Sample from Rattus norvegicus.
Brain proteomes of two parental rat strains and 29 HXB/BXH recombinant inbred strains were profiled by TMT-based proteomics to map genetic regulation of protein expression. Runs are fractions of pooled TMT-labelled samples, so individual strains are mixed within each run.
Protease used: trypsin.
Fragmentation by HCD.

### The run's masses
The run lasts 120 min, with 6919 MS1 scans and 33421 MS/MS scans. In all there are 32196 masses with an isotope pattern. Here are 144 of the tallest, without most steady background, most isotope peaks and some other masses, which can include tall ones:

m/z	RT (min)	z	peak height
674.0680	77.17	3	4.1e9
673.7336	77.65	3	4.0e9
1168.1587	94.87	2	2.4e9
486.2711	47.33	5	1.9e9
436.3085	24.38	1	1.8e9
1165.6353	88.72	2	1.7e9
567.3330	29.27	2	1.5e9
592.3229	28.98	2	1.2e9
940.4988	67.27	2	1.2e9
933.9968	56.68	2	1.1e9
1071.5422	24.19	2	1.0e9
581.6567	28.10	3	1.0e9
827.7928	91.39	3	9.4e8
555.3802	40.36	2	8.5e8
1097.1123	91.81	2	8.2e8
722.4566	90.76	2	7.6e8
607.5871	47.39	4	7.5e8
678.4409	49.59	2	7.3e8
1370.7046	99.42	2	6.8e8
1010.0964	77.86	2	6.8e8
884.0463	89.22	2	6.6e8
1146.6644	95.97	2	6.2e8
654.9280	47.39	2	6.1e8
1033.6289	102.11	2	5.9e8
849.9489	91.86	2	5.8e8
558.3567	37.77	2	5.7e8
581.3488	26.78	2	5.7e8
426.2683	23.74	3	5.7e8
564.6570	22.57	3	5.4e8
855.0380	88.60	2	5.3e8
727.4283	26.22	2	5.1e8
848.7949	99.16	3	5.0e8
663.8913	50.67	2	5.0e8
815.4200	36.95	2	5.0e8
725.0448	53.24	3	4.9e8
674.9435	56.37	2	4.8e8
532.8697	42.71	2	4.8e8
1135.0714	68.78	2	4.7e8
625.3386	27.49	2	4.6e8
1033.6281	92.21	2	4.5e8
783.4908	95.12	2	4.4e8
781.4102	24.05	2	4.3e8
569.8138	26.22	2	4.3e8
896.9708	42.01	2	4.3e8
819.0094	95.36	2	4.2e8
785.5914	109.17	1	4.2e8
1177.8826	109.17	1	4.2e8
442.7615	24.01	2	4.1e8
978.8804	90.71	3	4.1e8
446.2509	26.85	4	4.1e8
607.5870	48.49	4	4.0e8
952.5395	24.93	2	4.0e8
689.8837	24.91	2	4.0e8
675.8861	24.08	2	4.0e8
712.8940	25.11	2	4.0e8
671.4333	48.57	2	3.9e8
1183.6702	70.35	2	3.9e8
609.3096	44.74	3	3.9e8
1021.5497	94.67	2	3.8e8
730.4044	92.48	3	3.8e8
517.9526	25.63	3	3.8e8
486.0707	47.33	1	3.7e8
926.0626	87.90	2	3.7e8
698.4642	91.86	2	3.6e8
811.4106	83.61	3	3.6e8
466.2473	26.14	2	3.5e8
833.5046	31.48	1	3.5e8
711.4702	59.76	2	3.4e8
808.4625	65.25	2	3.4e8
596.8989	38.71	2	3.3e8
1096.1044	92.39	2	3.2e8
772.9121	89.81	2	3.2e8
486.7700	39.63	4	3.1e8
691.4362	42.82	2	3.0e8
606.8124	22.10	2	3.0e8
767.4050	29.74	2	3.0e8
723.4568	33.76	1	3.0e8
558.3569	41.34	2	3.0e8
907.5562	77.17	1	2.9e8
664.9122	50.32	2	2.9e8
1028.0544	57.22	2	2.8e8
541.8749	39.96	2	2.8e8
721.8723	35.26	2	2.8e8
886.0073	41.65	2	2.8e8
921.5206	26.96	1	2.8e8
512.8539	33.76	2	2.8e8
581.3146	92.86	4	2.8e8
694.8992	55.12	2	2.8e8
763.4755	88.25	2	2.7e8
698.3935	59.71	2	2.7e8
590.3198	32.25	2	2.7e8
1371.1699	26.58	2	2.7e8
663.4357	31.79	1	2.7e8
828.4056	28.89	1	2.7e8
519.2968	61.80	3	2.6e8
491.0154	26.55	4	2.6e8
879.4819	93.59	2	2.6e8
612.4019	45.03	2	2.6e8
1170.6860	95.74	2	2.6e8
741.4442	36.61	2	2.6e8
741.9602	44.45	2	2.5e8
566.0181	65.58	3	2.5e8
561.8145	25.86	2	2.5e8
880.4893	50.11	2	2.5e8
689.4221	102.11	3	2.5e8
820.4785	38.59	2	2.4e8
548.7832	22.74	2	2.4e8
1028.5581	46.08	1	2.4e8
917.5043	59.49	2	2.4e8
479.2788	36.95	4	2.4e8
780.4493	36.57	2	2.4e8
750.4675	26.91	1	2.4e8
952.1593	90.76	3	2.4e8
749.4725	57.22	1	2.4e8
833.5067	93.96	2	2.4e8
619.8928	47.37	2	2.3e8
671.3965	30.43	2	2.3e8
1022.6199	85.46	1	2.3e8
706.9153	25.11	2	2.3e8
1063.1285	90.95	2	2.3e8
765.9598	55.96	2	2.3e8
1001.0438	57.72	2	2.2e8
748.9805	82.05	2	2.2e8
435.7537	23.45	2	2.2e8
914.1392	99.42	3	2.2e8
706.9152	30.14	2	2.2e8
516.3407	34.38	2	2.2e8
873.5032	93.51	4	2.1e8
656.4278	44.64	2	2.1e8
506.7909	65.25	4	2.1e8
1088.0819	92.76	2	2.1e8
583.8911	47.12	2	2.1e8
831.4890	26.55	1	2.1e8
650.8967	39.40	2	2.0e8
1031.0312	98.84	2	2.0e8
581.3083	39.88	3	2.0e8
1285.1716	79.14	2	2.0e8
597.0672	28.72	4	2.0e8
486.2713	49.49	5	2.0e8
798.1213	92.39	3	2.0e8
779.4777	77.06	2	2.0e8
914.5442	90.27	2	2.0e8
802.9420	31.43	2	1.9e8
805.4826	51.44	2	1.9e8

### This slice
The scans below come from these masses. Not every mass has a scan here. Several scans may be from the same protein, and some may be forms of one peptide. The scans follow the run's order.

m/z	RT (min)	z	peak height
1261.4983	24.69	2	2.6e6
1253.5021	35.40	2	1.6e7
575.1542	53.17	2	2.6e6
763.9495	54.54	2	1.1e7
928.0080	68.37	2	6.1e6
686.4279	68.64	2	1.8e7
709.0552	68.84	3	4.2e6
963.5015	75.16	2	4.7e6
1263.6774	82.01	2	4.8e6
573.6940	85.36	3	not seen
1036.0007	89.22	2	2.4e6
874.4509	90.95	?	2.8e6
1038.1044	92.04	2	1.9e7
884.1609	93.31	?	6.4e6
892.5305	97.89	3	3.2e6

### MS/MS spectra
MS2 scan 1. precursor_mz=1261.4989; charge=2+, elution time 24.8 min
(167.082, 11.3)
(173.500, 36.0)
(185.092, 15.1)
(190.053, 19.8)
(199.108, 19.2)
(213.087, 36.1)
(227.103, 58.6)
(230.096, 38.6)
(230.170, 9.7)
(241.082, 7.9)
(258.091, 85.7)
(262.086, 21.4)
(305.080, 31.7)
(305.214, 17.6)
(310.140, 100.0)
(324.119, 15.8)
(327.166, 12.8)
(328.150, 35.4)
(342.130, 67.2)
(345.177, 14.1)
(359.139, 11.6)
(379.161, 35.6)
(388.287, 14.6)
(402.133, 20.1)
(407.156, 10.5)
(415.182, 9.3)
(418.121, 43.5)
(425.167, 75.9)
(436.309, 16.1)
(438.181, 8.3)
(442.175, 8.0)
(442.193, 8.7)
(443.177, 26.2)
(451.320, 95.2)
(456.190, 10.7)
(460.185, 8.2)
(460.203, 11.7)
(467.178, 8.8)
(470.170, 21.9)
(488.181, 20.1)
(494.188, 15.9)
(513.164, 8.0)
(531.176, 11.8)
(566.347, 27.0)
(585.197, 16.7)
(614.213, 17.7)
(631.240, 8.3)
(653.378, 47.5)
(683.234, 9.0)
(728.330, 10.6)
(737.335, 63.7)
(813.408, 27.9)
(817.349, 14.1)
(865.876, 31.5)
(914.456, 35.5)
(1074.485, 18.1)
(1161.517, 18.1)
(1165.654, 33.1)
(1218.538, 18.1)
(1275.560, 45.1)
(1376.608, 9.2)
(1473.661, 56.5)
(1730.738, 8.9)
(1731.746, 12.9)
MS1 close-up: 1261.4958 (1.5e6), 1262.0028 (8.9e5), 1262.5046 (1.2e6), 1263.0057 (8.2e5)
Fragment matches: 310.140 [internal PET-H2O], 451.320 [y1], 342.130 [internal DPE], 737.335 [y11++], 1473.661 [y11], 653.378 [y3], 1275.560 [y9], 418.121 [internal C[Carbamidomethyl]PC[Carbamidomethyl]], 914.456 [y5], 328.150 [internal PET], 305.080 [b2], 865.876 [y13++], 813.408 [y4], 566.347 [y2], 443.177 [internal DPET], 488.181 [internal PETC[Carbamidomethyl]], 402.133 [b3], 190.053 [b1], 1161.517 [y7], 1074.485 [y6], 1218.538 [y8], 614.213 [b5-H2O], 305.214 [cleaved tag], 324.119 [internal DPE-H2O], 817.349 [y12++], 1731.746 [y13 M+1], 531.176 [b4], 359.139 [internal TC[Carbamidomethyl]P], 456.190 [internal PC[Carbamidomethyl]PT], 728.330 [y11-H2O++], 1376.608 [y10], 1730.738 [y13], 467.178 [b4-CH4SO], 513.164 [b4-H2O], 241.082 [b2-CH4SO]
Putative peptide: [Acetyl]-M[Oxidation]DPETC[Carbamidomethyl]PC[Carbamidomethyl]PTGGSC[Carbamidomethyl]TC[Carbamidomethyl]SDK[TMTpro]
Probability: 0.99

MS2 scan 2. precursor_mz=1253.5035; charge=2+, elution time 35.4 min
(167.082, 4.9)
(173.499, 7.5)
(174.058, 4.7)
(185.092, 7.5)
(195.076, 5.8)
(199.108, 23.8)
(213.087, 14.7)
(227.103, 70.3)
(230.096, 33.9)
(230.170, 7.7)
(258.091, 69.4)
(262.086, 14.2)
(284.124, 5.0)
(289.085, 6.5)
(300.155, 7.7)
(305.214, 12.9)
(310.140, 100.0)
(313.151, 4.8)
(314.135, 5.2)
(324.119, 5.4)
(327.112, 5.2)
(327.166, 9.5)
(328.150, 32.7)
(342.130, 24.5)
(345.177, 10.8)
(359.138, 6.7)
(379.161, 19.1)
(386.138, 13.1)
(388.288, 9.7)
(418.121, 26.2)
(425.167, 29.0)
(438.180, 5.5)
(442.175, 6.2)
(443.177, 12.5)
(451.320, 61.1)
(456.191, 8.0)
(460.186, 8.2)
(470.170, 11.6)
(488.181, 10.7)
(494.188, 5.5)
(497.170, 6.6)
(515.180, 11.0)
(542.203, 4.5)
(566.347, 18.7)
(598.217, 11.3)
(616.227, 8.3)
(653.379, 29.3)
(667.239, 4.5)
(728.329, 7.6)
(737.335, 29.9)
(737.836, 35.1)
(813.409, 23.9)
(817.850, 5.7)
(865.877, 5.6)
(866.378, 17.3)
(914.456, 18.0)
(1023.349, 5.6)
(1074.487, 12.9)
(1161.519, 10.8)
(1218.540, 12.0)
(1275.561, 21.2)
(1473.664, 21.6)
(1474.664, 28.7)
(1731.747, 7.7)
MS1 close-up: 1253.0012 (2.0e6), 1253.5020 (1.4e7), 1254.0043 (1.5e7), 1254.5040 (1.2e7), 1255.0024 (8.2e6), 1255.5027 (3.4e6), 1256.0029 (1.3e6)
Compared with scan 1, the neutral mass is about 15.99 Da lighter. Shared peaks include that scan's y5, y6, y7, y8, y9, y11, y11++ and y13++. Moved by the same mass: scan 1's b1 to 174.058, b2 to 289.085, b3 to 386.138, b4 to 515.180.
Fragment matches: 310.140 [internal PET-H2O], 451.320 [y1], 737.836 [y11++ M+1], 328.150 [internal PET], 737.335 [y11++], 653.379 [y3], 1474.664 [y11 M+1], 418.121 [internal C[Carbamidomethyl]PC[Carbamidomethyl]], 342.130 [internal DPE], 813.409 [y4], 1473.664 [y11], 1275.561 [y9], 566.347 [y2], 914.456 [y5], 386.138 [b3], 305.214 [cleaved tag], 1074.487 [y6], 443.177 [internal DPET], 1218.540 [y8], 598.217 [b5-H2O], 515.180 [b4], 1161.519 [y7], 488.181 [internal PETC[Carbamidomethyl]], 616.227 [b5], 456.191 [internal PC[Carbamidomethyl]PT], 728.329 [y11-H2O++], 359.138 [internal TC[Carbamidomethyl]P], 497.170 [b4-H2O], 289.085 [b2], 865.877 [y13++], 324.119 [internal DPE-H2O], 313.151 [internal PTGG], 174.058 [b1]
Putative peptide: [Acetyl]-MDPETC[Carbamidomethyl]PC[Carbamidomethyl]PTGGSC[Carbamidomethyl]TC[Carbamidomethyl]SDK[TMTpro]
Probability: 0.99

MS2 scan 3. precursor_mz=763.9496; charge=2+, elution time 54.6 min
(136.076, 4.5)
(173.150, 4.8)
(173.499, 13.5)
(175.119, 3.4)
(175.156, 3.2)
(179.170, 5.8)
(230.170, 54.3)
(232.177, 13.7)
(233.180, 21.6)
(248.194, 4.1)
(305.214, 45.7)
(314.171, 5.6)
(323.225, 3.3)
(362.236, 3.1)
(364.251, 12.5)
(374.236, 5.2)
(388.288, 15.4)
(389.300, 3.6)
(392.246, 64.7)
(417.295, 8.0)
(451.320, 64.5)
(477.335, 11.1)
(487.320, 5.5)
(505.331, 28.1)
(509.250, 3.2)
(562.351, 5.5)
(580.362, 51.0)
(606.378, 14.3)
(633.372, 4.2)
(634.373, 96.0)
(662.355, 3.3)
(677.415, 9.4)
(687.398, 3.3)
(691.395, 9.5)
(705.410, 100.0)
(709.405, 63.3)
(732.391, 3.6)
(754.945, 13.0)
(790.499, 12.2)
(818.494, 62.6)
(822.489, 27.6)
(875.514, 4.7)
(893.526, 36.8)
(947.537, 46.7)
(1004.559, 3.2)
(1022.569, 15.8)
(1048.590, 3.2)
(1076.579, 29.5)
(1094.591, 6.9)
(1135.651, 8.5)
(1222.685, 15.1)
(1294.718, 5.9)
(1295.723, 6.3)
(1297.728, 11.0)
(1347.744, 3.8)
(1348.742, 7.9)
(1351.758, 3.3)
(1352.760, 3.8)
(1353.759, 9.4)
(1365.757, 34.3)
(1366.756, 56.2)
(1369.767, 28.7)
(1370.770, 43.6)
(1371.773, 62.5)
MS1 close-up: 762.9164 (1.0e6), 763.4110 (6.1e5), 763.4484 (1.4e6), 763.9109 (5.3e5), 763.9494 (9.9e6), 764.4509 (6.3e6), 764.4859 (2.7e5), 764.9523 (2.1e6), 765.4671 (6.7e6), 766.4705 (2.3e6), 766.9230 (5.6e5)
Fragment matches: 705.410 [b4], 634.373 [b3], 392.246 [b1], 451.320 [y1], 709.405 [y3], 818.494 [b5], 580.362 [y2], 947.537 [b6], 305.214 [cleaved tag], 893.526 [y5], 1076.579 [b7], 505.331 [b2], 822.489 [y4], 1022.569 [y6], 606.378 [a3], 754.945 [precursor-H2O++], 364.251 [a1], 790.499 [a5], 477.335 [a2], 691.395 [y3-H2O], 677.415 [a4], 1135.651 [y7], 314.171 [internal LEA], 562.351 [y2-H2O], 487.320 [b2-H2O], 875.514 [y5-H2O], 687.398 [b4-H2O], 1048.590 [a7], 1004.559 [y6-H2O]
Putative peptide: [TMTpro]-SLEAIEEK[TMTpro]
Probability: 0.99

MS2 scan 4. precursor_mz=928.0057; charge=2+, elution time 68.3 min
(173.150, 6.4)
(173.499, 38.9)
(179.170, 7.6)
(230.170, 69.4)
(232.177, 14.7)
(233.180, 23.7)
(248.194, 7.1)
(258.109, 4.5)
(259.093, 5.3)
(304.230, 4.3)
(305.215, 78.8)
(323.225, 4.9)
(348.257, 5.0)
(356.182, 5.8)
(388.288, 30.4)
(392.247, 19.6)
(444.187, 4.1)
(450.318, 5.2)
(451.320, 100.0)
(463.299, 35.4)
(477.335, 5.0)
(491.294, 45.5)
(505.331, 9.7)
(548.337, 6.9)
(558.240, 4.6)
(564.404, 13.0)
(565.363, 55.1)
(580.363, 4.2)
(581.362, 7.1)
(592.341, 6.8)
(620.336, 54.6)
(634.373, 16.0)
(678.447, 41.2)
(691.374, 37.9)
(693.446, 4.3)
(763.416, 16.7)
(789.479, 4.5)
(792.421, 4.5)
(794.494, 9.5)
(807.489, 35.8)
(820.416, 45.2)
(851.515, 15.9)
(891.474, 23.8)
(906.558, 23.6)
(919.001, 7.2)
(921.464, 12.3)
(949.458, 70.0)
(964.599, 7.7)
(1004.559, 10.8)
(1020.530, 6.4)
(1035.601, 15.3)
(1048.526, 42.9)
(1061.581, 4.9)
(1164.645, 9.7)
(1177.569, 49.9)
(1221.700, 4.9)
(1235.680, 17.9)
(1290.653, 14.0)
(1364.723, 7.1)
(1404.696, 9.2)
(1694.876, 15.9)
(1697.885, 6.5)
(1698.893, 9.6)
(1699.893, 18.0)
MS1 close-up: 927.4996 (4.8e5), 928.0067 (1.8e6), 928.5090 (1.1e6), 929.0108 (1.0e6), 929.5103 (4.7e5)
Fragment matches: 451.320 [y1], 305.215 [cleaved tag], 949.458 [b5], 565.363 [y2], 620.336 [b2], 1177.569 [b7], 491.294 [b1], 820.416 [b4], 1048.526 [b6], 678.447 [y3], 691.374 [b3], 807.489 [y4], 463.299 [a1], 906.558 [y5], 1235.680 [y8], 1035.601 [y6], 1290.653 [b8], 921.464 [a5], 1164.645 [y7], 1404.696 [b9], 919.001 [precursor-H2O++], 1364.723 [y9], 548.337 [y2-NH3], 592.341 [a2], 1020.530 [a6], 259.093 [internal EE], 789.479 [y4-H2O], 792.421 [a4]
Putative peptide: [TMTpro]-WEAEEVELNK[TMTpro]
Probability: 0.99

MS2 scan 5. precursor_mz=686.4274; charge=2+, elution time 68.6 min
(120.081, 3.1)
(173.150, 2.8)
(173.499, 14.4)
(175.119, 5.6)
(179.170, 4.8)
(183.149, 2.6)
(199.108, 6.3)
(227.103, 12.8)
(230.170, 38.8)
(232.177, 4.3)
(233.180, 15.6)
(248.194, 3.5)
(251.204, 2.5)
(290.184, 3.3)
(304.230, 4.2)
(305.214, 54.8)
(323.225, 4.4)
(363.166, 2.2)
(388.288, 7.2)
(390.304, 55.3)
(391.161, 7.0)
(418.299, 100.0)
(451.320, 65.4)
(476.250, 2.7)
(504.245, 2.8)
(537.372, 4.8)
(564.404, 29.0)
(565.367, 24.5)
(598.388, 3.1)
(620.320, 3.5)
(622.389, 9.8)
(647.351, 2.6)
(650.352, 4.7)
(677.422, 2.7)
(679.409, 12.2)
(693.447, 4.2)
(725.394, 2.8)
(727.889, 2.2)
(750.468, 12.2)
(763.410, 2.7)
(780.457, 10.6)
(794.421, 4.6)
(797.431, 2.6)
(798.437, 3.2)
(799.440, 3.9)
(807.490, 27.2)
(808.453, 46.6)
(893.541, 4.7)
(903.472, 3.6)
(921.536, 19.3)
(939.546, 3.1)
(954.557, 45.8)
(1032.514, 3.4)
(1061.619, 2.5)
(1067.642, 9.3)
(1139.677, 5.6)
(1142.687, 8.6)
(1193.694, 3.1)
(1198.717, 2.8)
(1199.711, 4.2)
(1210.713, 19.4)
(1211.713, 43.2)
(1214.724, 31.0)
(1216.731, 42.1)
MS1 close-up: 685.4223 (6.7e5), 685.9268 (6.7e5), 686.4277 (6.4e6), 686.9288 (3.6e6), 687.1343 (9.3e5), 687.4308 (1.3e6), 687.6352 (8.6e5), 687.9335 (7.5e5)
Fragment matches: 418.299 [b1], 451.320 [y1], 390.304 [a1], 305.214 [cleaved tag], 808.453 [b5], 954.557 [y6], 564.404 [y2], 807.490 [y5], 565.367 [b2], 921.536 [b6], 750.468 [y4], 679.409 [b4], 780.457 [a5], 622.389 [b3], 391.161 [internal FGGE], 537.372 [a2], 893.541 [a6], 693.447 [y3], 120.081 [Imm-F], 677.422 [precursor-H2O++]
Putative peptide: [TMTpro]-IFGGEIK[TMTpro]
Probability: 0.99

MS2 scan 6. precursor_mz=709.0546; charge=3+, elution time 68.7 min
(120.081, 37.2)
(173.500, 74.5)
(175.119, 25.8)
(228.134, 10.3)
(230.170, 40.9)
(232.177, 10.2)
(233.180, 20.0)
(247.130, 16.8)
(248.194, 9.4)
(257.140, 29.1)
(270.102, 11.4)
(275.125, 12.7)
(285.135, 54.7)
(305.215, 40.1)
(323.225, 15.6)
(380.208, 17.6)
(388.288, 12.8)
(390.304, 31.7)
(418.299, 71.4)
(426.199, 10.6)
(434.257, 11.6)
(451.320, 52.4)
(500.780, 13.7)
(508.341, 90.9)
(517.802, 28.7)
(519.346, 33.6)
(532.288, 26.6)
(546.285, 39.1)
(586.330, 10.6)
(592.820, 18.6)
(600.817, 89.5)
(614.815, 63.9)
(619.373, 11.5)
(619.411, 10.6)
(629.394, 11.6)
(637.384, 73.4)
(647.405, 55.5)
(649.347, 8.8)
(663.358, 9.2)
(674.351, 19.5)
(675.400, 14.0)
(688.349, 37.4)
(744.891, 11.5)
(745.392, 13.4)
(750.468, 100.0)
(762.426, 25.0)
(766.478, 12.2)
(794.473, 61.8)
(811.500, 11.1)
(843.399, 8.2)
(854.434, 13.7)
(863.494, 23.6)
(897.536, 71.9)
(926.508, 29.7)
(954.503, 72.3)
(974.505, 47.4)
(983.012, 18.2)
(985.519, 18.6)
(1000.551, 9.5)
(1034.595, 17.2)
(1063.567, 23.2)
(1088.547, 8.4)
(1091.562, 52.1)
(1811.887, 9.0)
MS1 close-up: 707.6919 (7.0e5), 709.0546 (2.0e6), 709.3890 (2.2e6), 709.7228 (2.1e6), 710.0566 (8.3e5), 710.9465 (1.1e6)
Fragment matches: 750.468 [y4], 508.341 [y2], 637.384 [y3], 954.503 [b5], 897.536 [y5], 418.299 [b1], 614.815 [b7++], 794.473 [b4], 647.405 [b3], 285.135 [internal HF], 451.320 [y1], 1091.562 [b6], 305.215 [cleaved tag], 546.285 [b6++], 688.349 [b8++], 120.081 [Imm-F], 519.346 [b2], 390.304 [a1], 926.508 [a5], 257.140 [internal HF-CO], 517.802 [y6++], 1063.567 [a6], 1034.595 [y6], 247.130 [internal HH-CO], 854.434 [y11++], 745.392 [b9++ M+1], 275.125 [internal HH], 766.478 [a4], 629.394 [b3-H2O], 619.373 [y3-H2O], 744.891 [b9++], 619.411 [a3], 586.330 [y7++]
Putative peptide: [TMTpro]-ITQFC[Carbamidomethyl]HHFLEGK[TMTpro]
Probability: 0.99

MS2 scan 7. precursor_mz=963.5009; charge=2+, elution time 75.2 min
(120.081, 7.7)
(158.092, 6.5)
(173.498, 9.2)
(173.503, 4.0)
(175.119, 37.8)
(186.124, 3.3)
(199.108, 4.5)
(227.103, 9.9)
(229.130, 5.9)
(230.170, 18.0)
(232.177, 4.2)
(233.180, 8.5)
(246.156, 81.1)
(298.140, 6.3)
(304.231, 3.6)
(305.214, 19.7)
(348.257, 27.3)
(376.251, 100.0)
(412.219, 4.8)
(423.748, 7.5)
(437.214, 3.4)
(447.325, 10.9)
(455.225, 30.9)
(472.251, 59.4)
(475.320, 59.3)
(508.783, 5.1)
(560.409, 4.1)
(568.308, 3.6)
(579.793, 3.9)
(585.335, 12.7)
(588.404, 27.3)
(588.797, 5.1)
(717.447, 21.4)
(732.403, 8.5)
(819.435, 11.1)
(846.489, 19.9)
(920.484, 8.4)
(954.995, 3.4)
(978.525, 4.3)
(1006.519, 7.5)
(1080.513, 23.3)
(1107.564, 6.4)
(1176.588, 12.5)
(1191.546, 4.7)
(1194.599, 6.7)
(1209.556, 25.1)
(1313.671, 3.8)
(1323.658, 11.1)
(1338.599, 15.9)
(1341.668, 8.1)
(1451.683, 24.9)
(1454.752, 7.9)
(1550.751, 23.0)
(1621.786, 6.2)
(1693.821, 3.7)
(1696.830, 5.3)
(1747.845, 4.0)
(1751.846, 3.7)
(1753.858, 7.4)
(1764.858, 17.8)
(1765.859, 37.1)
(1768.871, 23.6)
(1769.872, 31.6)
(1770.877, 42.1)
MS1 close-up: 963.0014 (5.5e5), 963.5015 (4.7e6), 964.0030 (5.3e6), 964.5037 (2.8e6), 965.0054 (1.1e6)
Fragment matches: 376.251 [b1], 246.156 [y2], 472.251 [y4], 475.320 [b2], 175.119 [y1], 455.225 [y4-NH3], 588.404 [b3], 348.257 [a1], 1209.556 [y10], 1451.683 [y12], 1080.513 [y9], 1550.751 [y13], 717.447 [b4], 846.489 [b5], 305.214 [cleaved tag], 1338.599 [y11], 585.335 [y5], 1176.588 [b8-H2O], 819.435 [y7], 1323.658 [b9-H2O], 447.325 [a2], 227.103 [internal PE], 732.403 [y6], 920.484 [y8], 1341.668 [b9], 1454.752 [b10], 120.081 [Imm-F], 1006.519 [b6], 1194.599 [b8], 158.092 [y1-NH3], 1107.564 [b7], 298.140 [internal PEA], 229.130 [y2-NH3], 1191.546 [y10-H2O], 199.108 [internal PE-CO], 978.525 [a6], 560.409 [a3], 1313.671 [a9], 568.308 [y5-NH3], 954.995 [precursor-NH3++]
Putative peptide: [TMTpro]-AVLEEC[Carbamidomethyl]TSFIPEAR
Probability: 0.99

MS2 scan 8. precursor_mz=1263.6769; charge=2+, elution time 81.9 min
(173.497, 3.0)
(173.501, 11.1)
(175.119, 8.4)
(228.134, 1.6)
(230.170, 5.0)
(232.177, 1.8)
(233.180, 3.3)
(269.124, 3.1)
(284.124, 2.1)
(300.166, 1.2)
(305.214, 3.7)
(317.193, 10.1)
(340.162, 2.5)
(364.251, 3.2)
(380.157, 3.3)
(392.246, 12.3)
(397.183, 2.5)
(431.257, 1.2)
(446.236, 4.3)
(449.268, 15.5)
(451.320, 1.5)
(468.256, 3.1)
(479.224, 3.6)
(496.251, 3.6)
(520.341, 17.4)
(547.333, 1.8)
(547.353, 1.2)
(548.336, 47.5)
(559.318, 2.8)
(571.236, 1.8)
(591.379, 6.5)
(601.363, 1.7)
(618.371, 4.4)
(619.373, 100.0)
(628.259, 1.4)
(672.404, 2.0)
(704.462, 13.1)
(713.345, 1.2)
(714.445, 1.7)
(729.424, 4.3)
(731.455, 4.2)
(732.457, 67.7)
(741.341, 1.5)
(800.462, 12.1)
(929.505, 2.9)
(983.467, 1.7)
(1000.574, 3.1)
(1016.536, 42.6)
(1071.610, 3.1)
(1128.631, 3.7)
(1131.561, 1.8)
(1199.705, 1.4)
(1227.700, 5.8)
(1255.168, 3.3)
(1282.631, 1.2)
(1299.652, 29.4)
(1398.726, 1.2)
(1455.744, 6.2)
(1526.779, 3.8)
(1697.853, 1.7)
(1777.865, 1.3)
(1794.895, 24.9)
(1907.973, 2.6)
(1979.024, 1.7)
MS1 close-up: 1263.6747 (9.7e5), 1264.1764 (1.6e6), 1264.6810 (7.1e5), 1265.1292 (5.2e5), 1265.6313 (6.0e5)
Fragment matches: 619.373 [b4], 732.457 [b5], 548.336 [b3], 1016.536 [y10], 1299.652 [y13], 1794.895 [y19], 520.341 [a3], 449.268 [b2], 704.462 [a5], 392.246 [b1], 800.462 [y8], 317.193 [y3], 175.119 [y1], 591.379 [a4], 1455.744 [y15], 1227.700 [b11], 446.236 [y4], 729.424 [y7], 1526.779 [y16], 305.214 [cleaved tag], 1128.631 [b10], 496.251 [internal PGNAGV], 1255.168 [precursor-NH3++], 364.251 [a1], 1000.574 [b8], 269.124 [internal PGN], 1071.610 [b9], 929.505 [y9], 559.318 [y5], 1907.973 [y20], 340.162 [internal PGNA], 397.183 [internal PGNAG], 284.124 [internal PAD], 672.404 [y6], 1131.561 [y11], 571.236 [internal PADSEA], 714.445 [b5-H2O], 1979.024 [y21], 1697.853 [y18], 601.363 [b4-H2O], 228.134 [internal GVA], 1199.705 [a11], 1777.865 [y19-NH3], 431.257 [b2-H2O], 300.166 [y3-NH3], 1398.726 [y14], 1282.631 [y13-NH3]
Putative peptide: [TMTpro]-SGVALPGNAGVPADSEAGLLEAAR
Probability: 0.99

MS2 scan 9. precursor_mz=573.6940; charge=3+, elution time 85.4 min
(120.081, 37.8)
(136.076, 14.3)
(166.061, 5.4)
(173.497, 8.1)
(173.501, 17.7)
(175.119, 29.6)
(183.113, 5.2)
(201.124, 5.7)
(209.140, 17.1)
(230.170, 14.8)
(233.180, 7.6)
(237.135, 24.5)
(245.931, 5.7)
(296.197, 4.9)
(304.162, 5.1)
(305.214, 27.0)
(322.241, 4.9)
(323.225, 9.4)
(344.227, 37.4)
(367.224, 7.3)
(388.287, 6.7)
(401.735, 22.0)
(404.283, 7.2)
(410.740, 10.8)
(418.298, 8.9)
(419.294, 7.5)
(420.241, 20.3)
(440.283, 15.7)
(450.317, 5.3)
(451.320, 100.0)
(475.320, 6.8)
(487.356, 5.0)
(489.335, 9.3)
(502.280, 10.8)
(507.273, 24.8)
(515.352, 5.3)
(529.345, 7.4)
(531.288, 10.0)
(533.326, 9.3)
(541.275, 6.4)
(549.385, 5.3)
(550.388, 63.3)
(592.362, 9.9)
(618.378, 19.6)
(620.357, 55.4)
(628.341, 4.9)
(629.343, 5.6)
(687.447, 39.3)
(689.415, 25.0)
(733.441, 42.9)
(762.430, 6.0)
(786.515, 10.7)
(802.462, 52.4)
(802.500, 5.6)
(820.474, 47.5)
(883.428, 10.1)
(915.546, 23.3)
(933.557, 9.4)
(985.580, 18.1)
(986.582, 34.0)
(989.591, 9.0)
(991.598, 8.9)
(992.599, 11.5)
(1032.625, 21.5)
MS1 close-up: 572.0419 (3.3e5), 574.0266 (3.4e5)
Fragment matches: 451.320 [y1], 550.388 [y2], 620.357 [b3], 802.462 [b5-H2O], 820.474 [b5], 733.441 [b4], 687.447 [y3], 344.227 [y3++], 305.214 [cleaved tag], 507.273 [b2], 237.135 [internal VH], 915.546 [b6-H2O], 1032.625 [b7], 420.241 [b1], 209.140 [internal VH-CO], 786.515 [y4], 592.362 [a3], 933.557 [b6], 201.124 [internal SI], 183.113 [internal SI-H2O]
Putative peptide: [TMTpro]-DSILSIVHVK[TMTpro]
Probability: 0.99

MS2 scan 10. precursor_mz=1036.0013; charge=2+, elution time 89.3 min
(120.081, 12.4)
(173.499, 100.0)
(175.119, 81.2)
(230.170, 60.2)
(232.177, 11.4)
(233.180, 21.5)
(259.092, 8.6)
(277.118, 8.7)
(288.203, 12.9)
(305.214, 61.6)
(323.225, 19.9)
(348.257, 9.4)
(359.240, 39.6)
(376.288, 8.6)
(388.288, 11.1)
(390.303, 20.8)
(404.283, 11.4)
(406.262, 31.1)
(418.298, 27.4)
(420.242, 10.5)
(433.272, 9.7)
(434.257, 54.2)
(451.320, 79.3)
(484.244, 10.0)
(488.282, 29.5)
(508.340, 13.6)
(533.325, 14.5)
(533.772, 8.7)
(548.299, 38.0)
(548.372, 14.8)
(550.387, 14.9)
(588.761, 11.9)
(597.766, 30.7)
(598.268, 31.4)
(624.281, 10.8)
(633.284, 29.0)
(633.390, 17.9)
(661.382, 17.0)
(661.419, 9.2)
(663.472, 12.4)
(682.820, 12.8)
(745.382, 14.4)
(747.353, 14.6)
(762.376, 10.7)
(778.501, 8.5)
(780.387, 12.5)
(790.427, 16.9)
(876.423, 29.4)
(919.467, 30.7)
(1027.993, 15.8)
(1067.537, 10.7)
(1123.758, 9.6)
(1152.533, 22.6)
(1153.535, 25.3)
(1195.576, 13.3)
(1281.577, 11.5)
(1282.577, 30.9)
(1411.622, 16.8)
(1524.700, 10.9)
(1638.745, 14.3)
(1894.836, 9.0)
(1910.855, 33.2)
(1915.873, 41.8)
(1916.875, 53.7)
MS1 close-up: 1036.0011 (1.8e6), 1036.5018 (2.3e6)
Fragment matches: 175.119 [y1], 305.214 [cleaved tag], 434.257 [b1], 359.240 [y3], 548.299 [b2], 406.262 [a1], 919.467 [b5], 488.282 [y4], 876.423 [y8], 1153.535 [y10 M+1], 1152.533 [y10], 633.390 [a3], 661.382 [b3], 790.427 [b4], 745.382 [y7], 1195.576 [b7], 288.203 [y2], 120.081 [Imm-F], 1281.577 [y11]
Putative peptide: [TMTpro]-ENIEEFEMGAEEAIR
Probability: 0.99

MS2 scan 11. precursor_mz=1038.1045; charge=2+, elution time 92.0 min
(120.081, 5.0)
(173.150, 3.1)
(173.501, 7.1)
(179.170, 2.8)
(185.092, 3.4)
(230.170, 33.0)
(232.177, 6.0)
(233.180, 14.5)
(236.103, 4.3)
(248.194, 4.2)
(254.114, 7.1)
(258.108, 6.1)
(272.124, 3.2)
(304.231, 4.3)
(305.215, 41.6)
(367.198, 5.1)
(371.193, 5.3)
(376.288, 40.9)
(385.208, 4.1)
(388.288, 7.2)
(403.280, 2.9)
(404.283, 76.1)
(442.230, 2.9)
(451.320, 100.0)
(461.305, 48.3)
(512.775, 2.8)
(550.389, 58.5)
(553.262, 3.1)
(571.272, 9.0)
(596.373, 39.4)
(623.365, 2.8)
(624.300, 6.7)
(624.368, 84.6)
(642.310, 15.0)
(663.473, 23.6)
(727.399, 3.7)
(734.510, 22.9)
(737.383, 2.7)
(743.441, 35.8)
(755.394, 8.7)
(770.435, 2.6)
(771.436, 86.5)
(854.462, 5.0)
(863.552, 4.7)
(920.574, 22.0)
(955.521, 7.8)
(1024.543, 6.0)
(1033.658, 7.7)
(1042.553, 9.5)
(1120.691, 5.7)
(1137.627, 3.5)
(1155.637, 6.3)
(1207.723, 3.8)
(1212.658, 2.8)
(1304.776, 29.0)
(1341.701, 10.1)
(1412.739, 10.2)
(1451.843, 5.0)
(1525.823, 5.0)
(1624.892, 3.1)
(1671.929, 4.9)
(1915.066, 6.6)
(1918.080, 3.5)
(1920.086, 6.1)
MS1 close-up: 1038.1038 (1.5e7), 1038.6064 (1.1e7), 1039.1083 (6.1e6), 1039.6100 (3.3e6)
Fragment matches: 451.320 [y1], 771.436 [b4], 624.368 [b3], 404.283 [b1], 550.389 [y2], 461.305 [b2], 305.215 [cleaved tag], 376.288 [a1], 596.373 [a3], 743.441 [a4], 1304.776 [y10], 663.473 [y3], 734.510 [y4], 920.574 [y6], 1412.739 [b11], 1341.701 [b10], 1042.553 [b7], 571.272 [internal PSSLGE], 955.521 [b6], 1033.658 [y7], 254.114 [internal PSS-H2O], 1155.637 [b8], 258.108 [internal GEA], 1024.543 [b7-H2O], 1120.691 [y8], 371.193 [internal LGEA], 1451.843 [y11], 120.081 [Imm-F], 1525.823 [b12], 1671.929 [y13], 863.552 [y5], 385.208 [internal PSSL], 1207.723 [y9], 1137.627 [b8-H2O], 185.092 [internal PS], 272.124 [internal PSS], 1624.892 [b13], 442.230 [internal PSSLG], 1212.658 [b9]
Putative peptide: [TMTpro]-VGYFPSSLGEAIVK[TMTpro]
Probability: 0.99

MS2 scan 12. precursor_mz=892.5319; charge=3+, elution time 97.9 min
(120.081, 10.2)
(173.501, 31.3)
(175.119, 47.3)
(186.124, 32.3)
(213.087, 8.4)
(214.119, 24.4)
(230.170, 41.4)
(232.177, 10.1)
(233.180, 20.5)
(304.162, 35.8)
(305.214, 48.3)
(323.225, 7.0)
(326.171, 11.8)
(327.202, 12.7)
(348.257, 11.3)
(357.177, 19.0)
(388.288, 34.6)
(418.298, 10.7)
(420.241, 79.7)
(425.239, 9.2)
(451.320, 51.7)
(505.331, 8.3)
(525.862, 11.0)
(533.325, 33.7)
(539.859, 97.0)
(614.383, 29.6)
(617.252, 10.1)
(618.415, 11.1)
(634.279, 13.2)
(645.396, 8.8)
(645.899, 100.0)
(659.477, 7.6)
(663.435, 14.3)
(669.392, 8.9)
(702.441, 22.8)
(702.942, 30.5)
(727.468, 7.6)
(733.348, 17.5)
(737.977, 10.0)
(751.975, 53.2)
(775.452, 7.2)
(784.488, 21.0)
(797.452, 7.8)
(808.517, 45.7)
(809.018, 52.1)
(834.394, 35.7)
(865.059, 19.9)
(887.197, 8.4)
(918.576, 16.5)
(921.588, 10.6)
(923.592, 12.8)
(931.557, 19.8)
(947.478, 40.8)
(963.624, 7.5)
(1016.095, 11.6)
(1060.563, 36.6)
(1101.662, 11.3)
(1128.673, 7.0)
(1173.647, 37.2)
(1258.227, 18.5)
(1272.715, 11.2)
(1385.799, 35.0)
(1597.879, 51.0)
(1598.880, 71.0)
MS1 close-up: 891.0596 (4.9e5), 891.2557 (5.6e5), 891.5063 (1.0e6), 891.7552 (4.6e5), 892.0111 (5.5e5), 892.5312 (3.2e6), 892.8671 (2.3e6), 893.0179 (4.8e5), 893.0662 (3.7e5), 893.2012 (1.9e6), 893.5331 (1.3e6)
Fragment matches: 645.899 [b6++], 539.859 [b4++], 420.241 [b1], 1598.880 [y14 M+1], 751.975 [b8++], 809.018 [b9++ M+1], 1597.879 [y14], 305.214 [cleaved tag], 175.119 [y1], 808.517 [b9++], 947.478 [y8], 1173.647 [y10], 1060.563 [y9], 304.162 [y2], 834.394 [y7], 1385.799 [y12], 533.325 [b2], 186.124 [internal VN-CO], 702.942 [b7++ M+1], 214.119 [internal VN], 702.441 [b7++], 865.059 [b10++], 733.348 [y6], 634.279 [y5], 326.171 [internal PDL], 1272.715 [y11], 618.415 [a3], 617.252 [y5-NH3], 425.239 [internal PDLV], 213.087 [internal PD], 505.331 [a2], 659.477 [internal LLK[TMTpro]], 1128.673 [y17++]
Putative peptide: [TMTpro]-DLLK[TMTpro]PDLVLLLTVNSEER
Probability: 0.99

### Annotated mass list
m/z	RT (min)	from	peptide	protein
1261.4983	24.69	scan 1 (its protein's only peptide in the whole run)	[Acetyl]-M[Oxidation]DPETC[Carbamidomethyl]PC[Carbamidomethyl]PTGGSC[Carbamidomethyl]TC[Carbamidomethyl]SDK[TMTpro]	Mt3 (rests on one peptide)
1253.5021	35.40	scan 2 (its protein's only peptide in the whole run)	[Acetyl]-MDPETC[Carbamidomethyl]PC[Carbamidomethyl]PTGGSC[Carbamidomethyl]TC[Carbamidomethyl]SDK[TMTpro]	Mt3 (rests on one peptide)
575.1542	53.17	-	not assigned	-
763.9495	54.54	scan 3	[TMTpro]-SLEAIEEK[TMTpro]	Plcl1
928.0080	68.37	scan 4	[TMTpro]-WEAEEVELNK[TMTpro]	Cars1
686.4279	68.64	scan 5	[TMTpro]-IFGGEIK[TMTpro]	P4hb
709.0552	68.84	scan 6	[TMTpro]-ITQFC[Carbamidomethyl]HHFLEGK[TMTpro]	P4hb
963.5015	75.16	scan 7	[TMTpro]-AVLEEC[Carbamidomethyl]TSFIPEAR	Cmpk2
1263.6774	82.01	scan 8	[TMTpro]-SGVALPGNAGVPADSEAGLLEAAR	Plcl1
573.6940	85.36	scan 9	[TMTpro]-DSILSIVHVK[TMTpro]	Spag9
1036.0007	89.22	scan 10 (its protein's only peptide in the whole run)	[TMTpro]-ENIEEFEMGAEEAIR	Armc6 (rests on one peptide)
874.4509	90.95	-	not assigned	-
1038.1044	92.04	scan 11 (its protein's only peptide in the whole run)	[TMTpro]-VGYFPSSLGEAIVK[TMTpro]	Caskin1 (rests on one peptide)
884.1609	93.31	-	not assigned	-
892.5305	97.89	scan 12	[TMTpro]-DLLK[TMTpro]PDLVLLLTVNSEER	Cmpk2

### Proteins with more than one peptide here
- Scans 3 and 8: 2 peptides of Inactive phospholipase C-like protein 1 (Plcl1, Q62688). These scans cover residues 48-71 and 1080-1087 of its 1096 residues.
- Scans 5 and 6: 2 peptides of Protein disulfide-isomerase (P4hb, P04785). These scans cover residues 250-256 and 341-352 of its 509 residues.
- Scans 7 and 12: 2 peptides of UMP-CMP kinase 2, mitochondrial (Cmpk2, D3ZC63). These scans cover residues 221-234 and 365-382 of its 447 residues.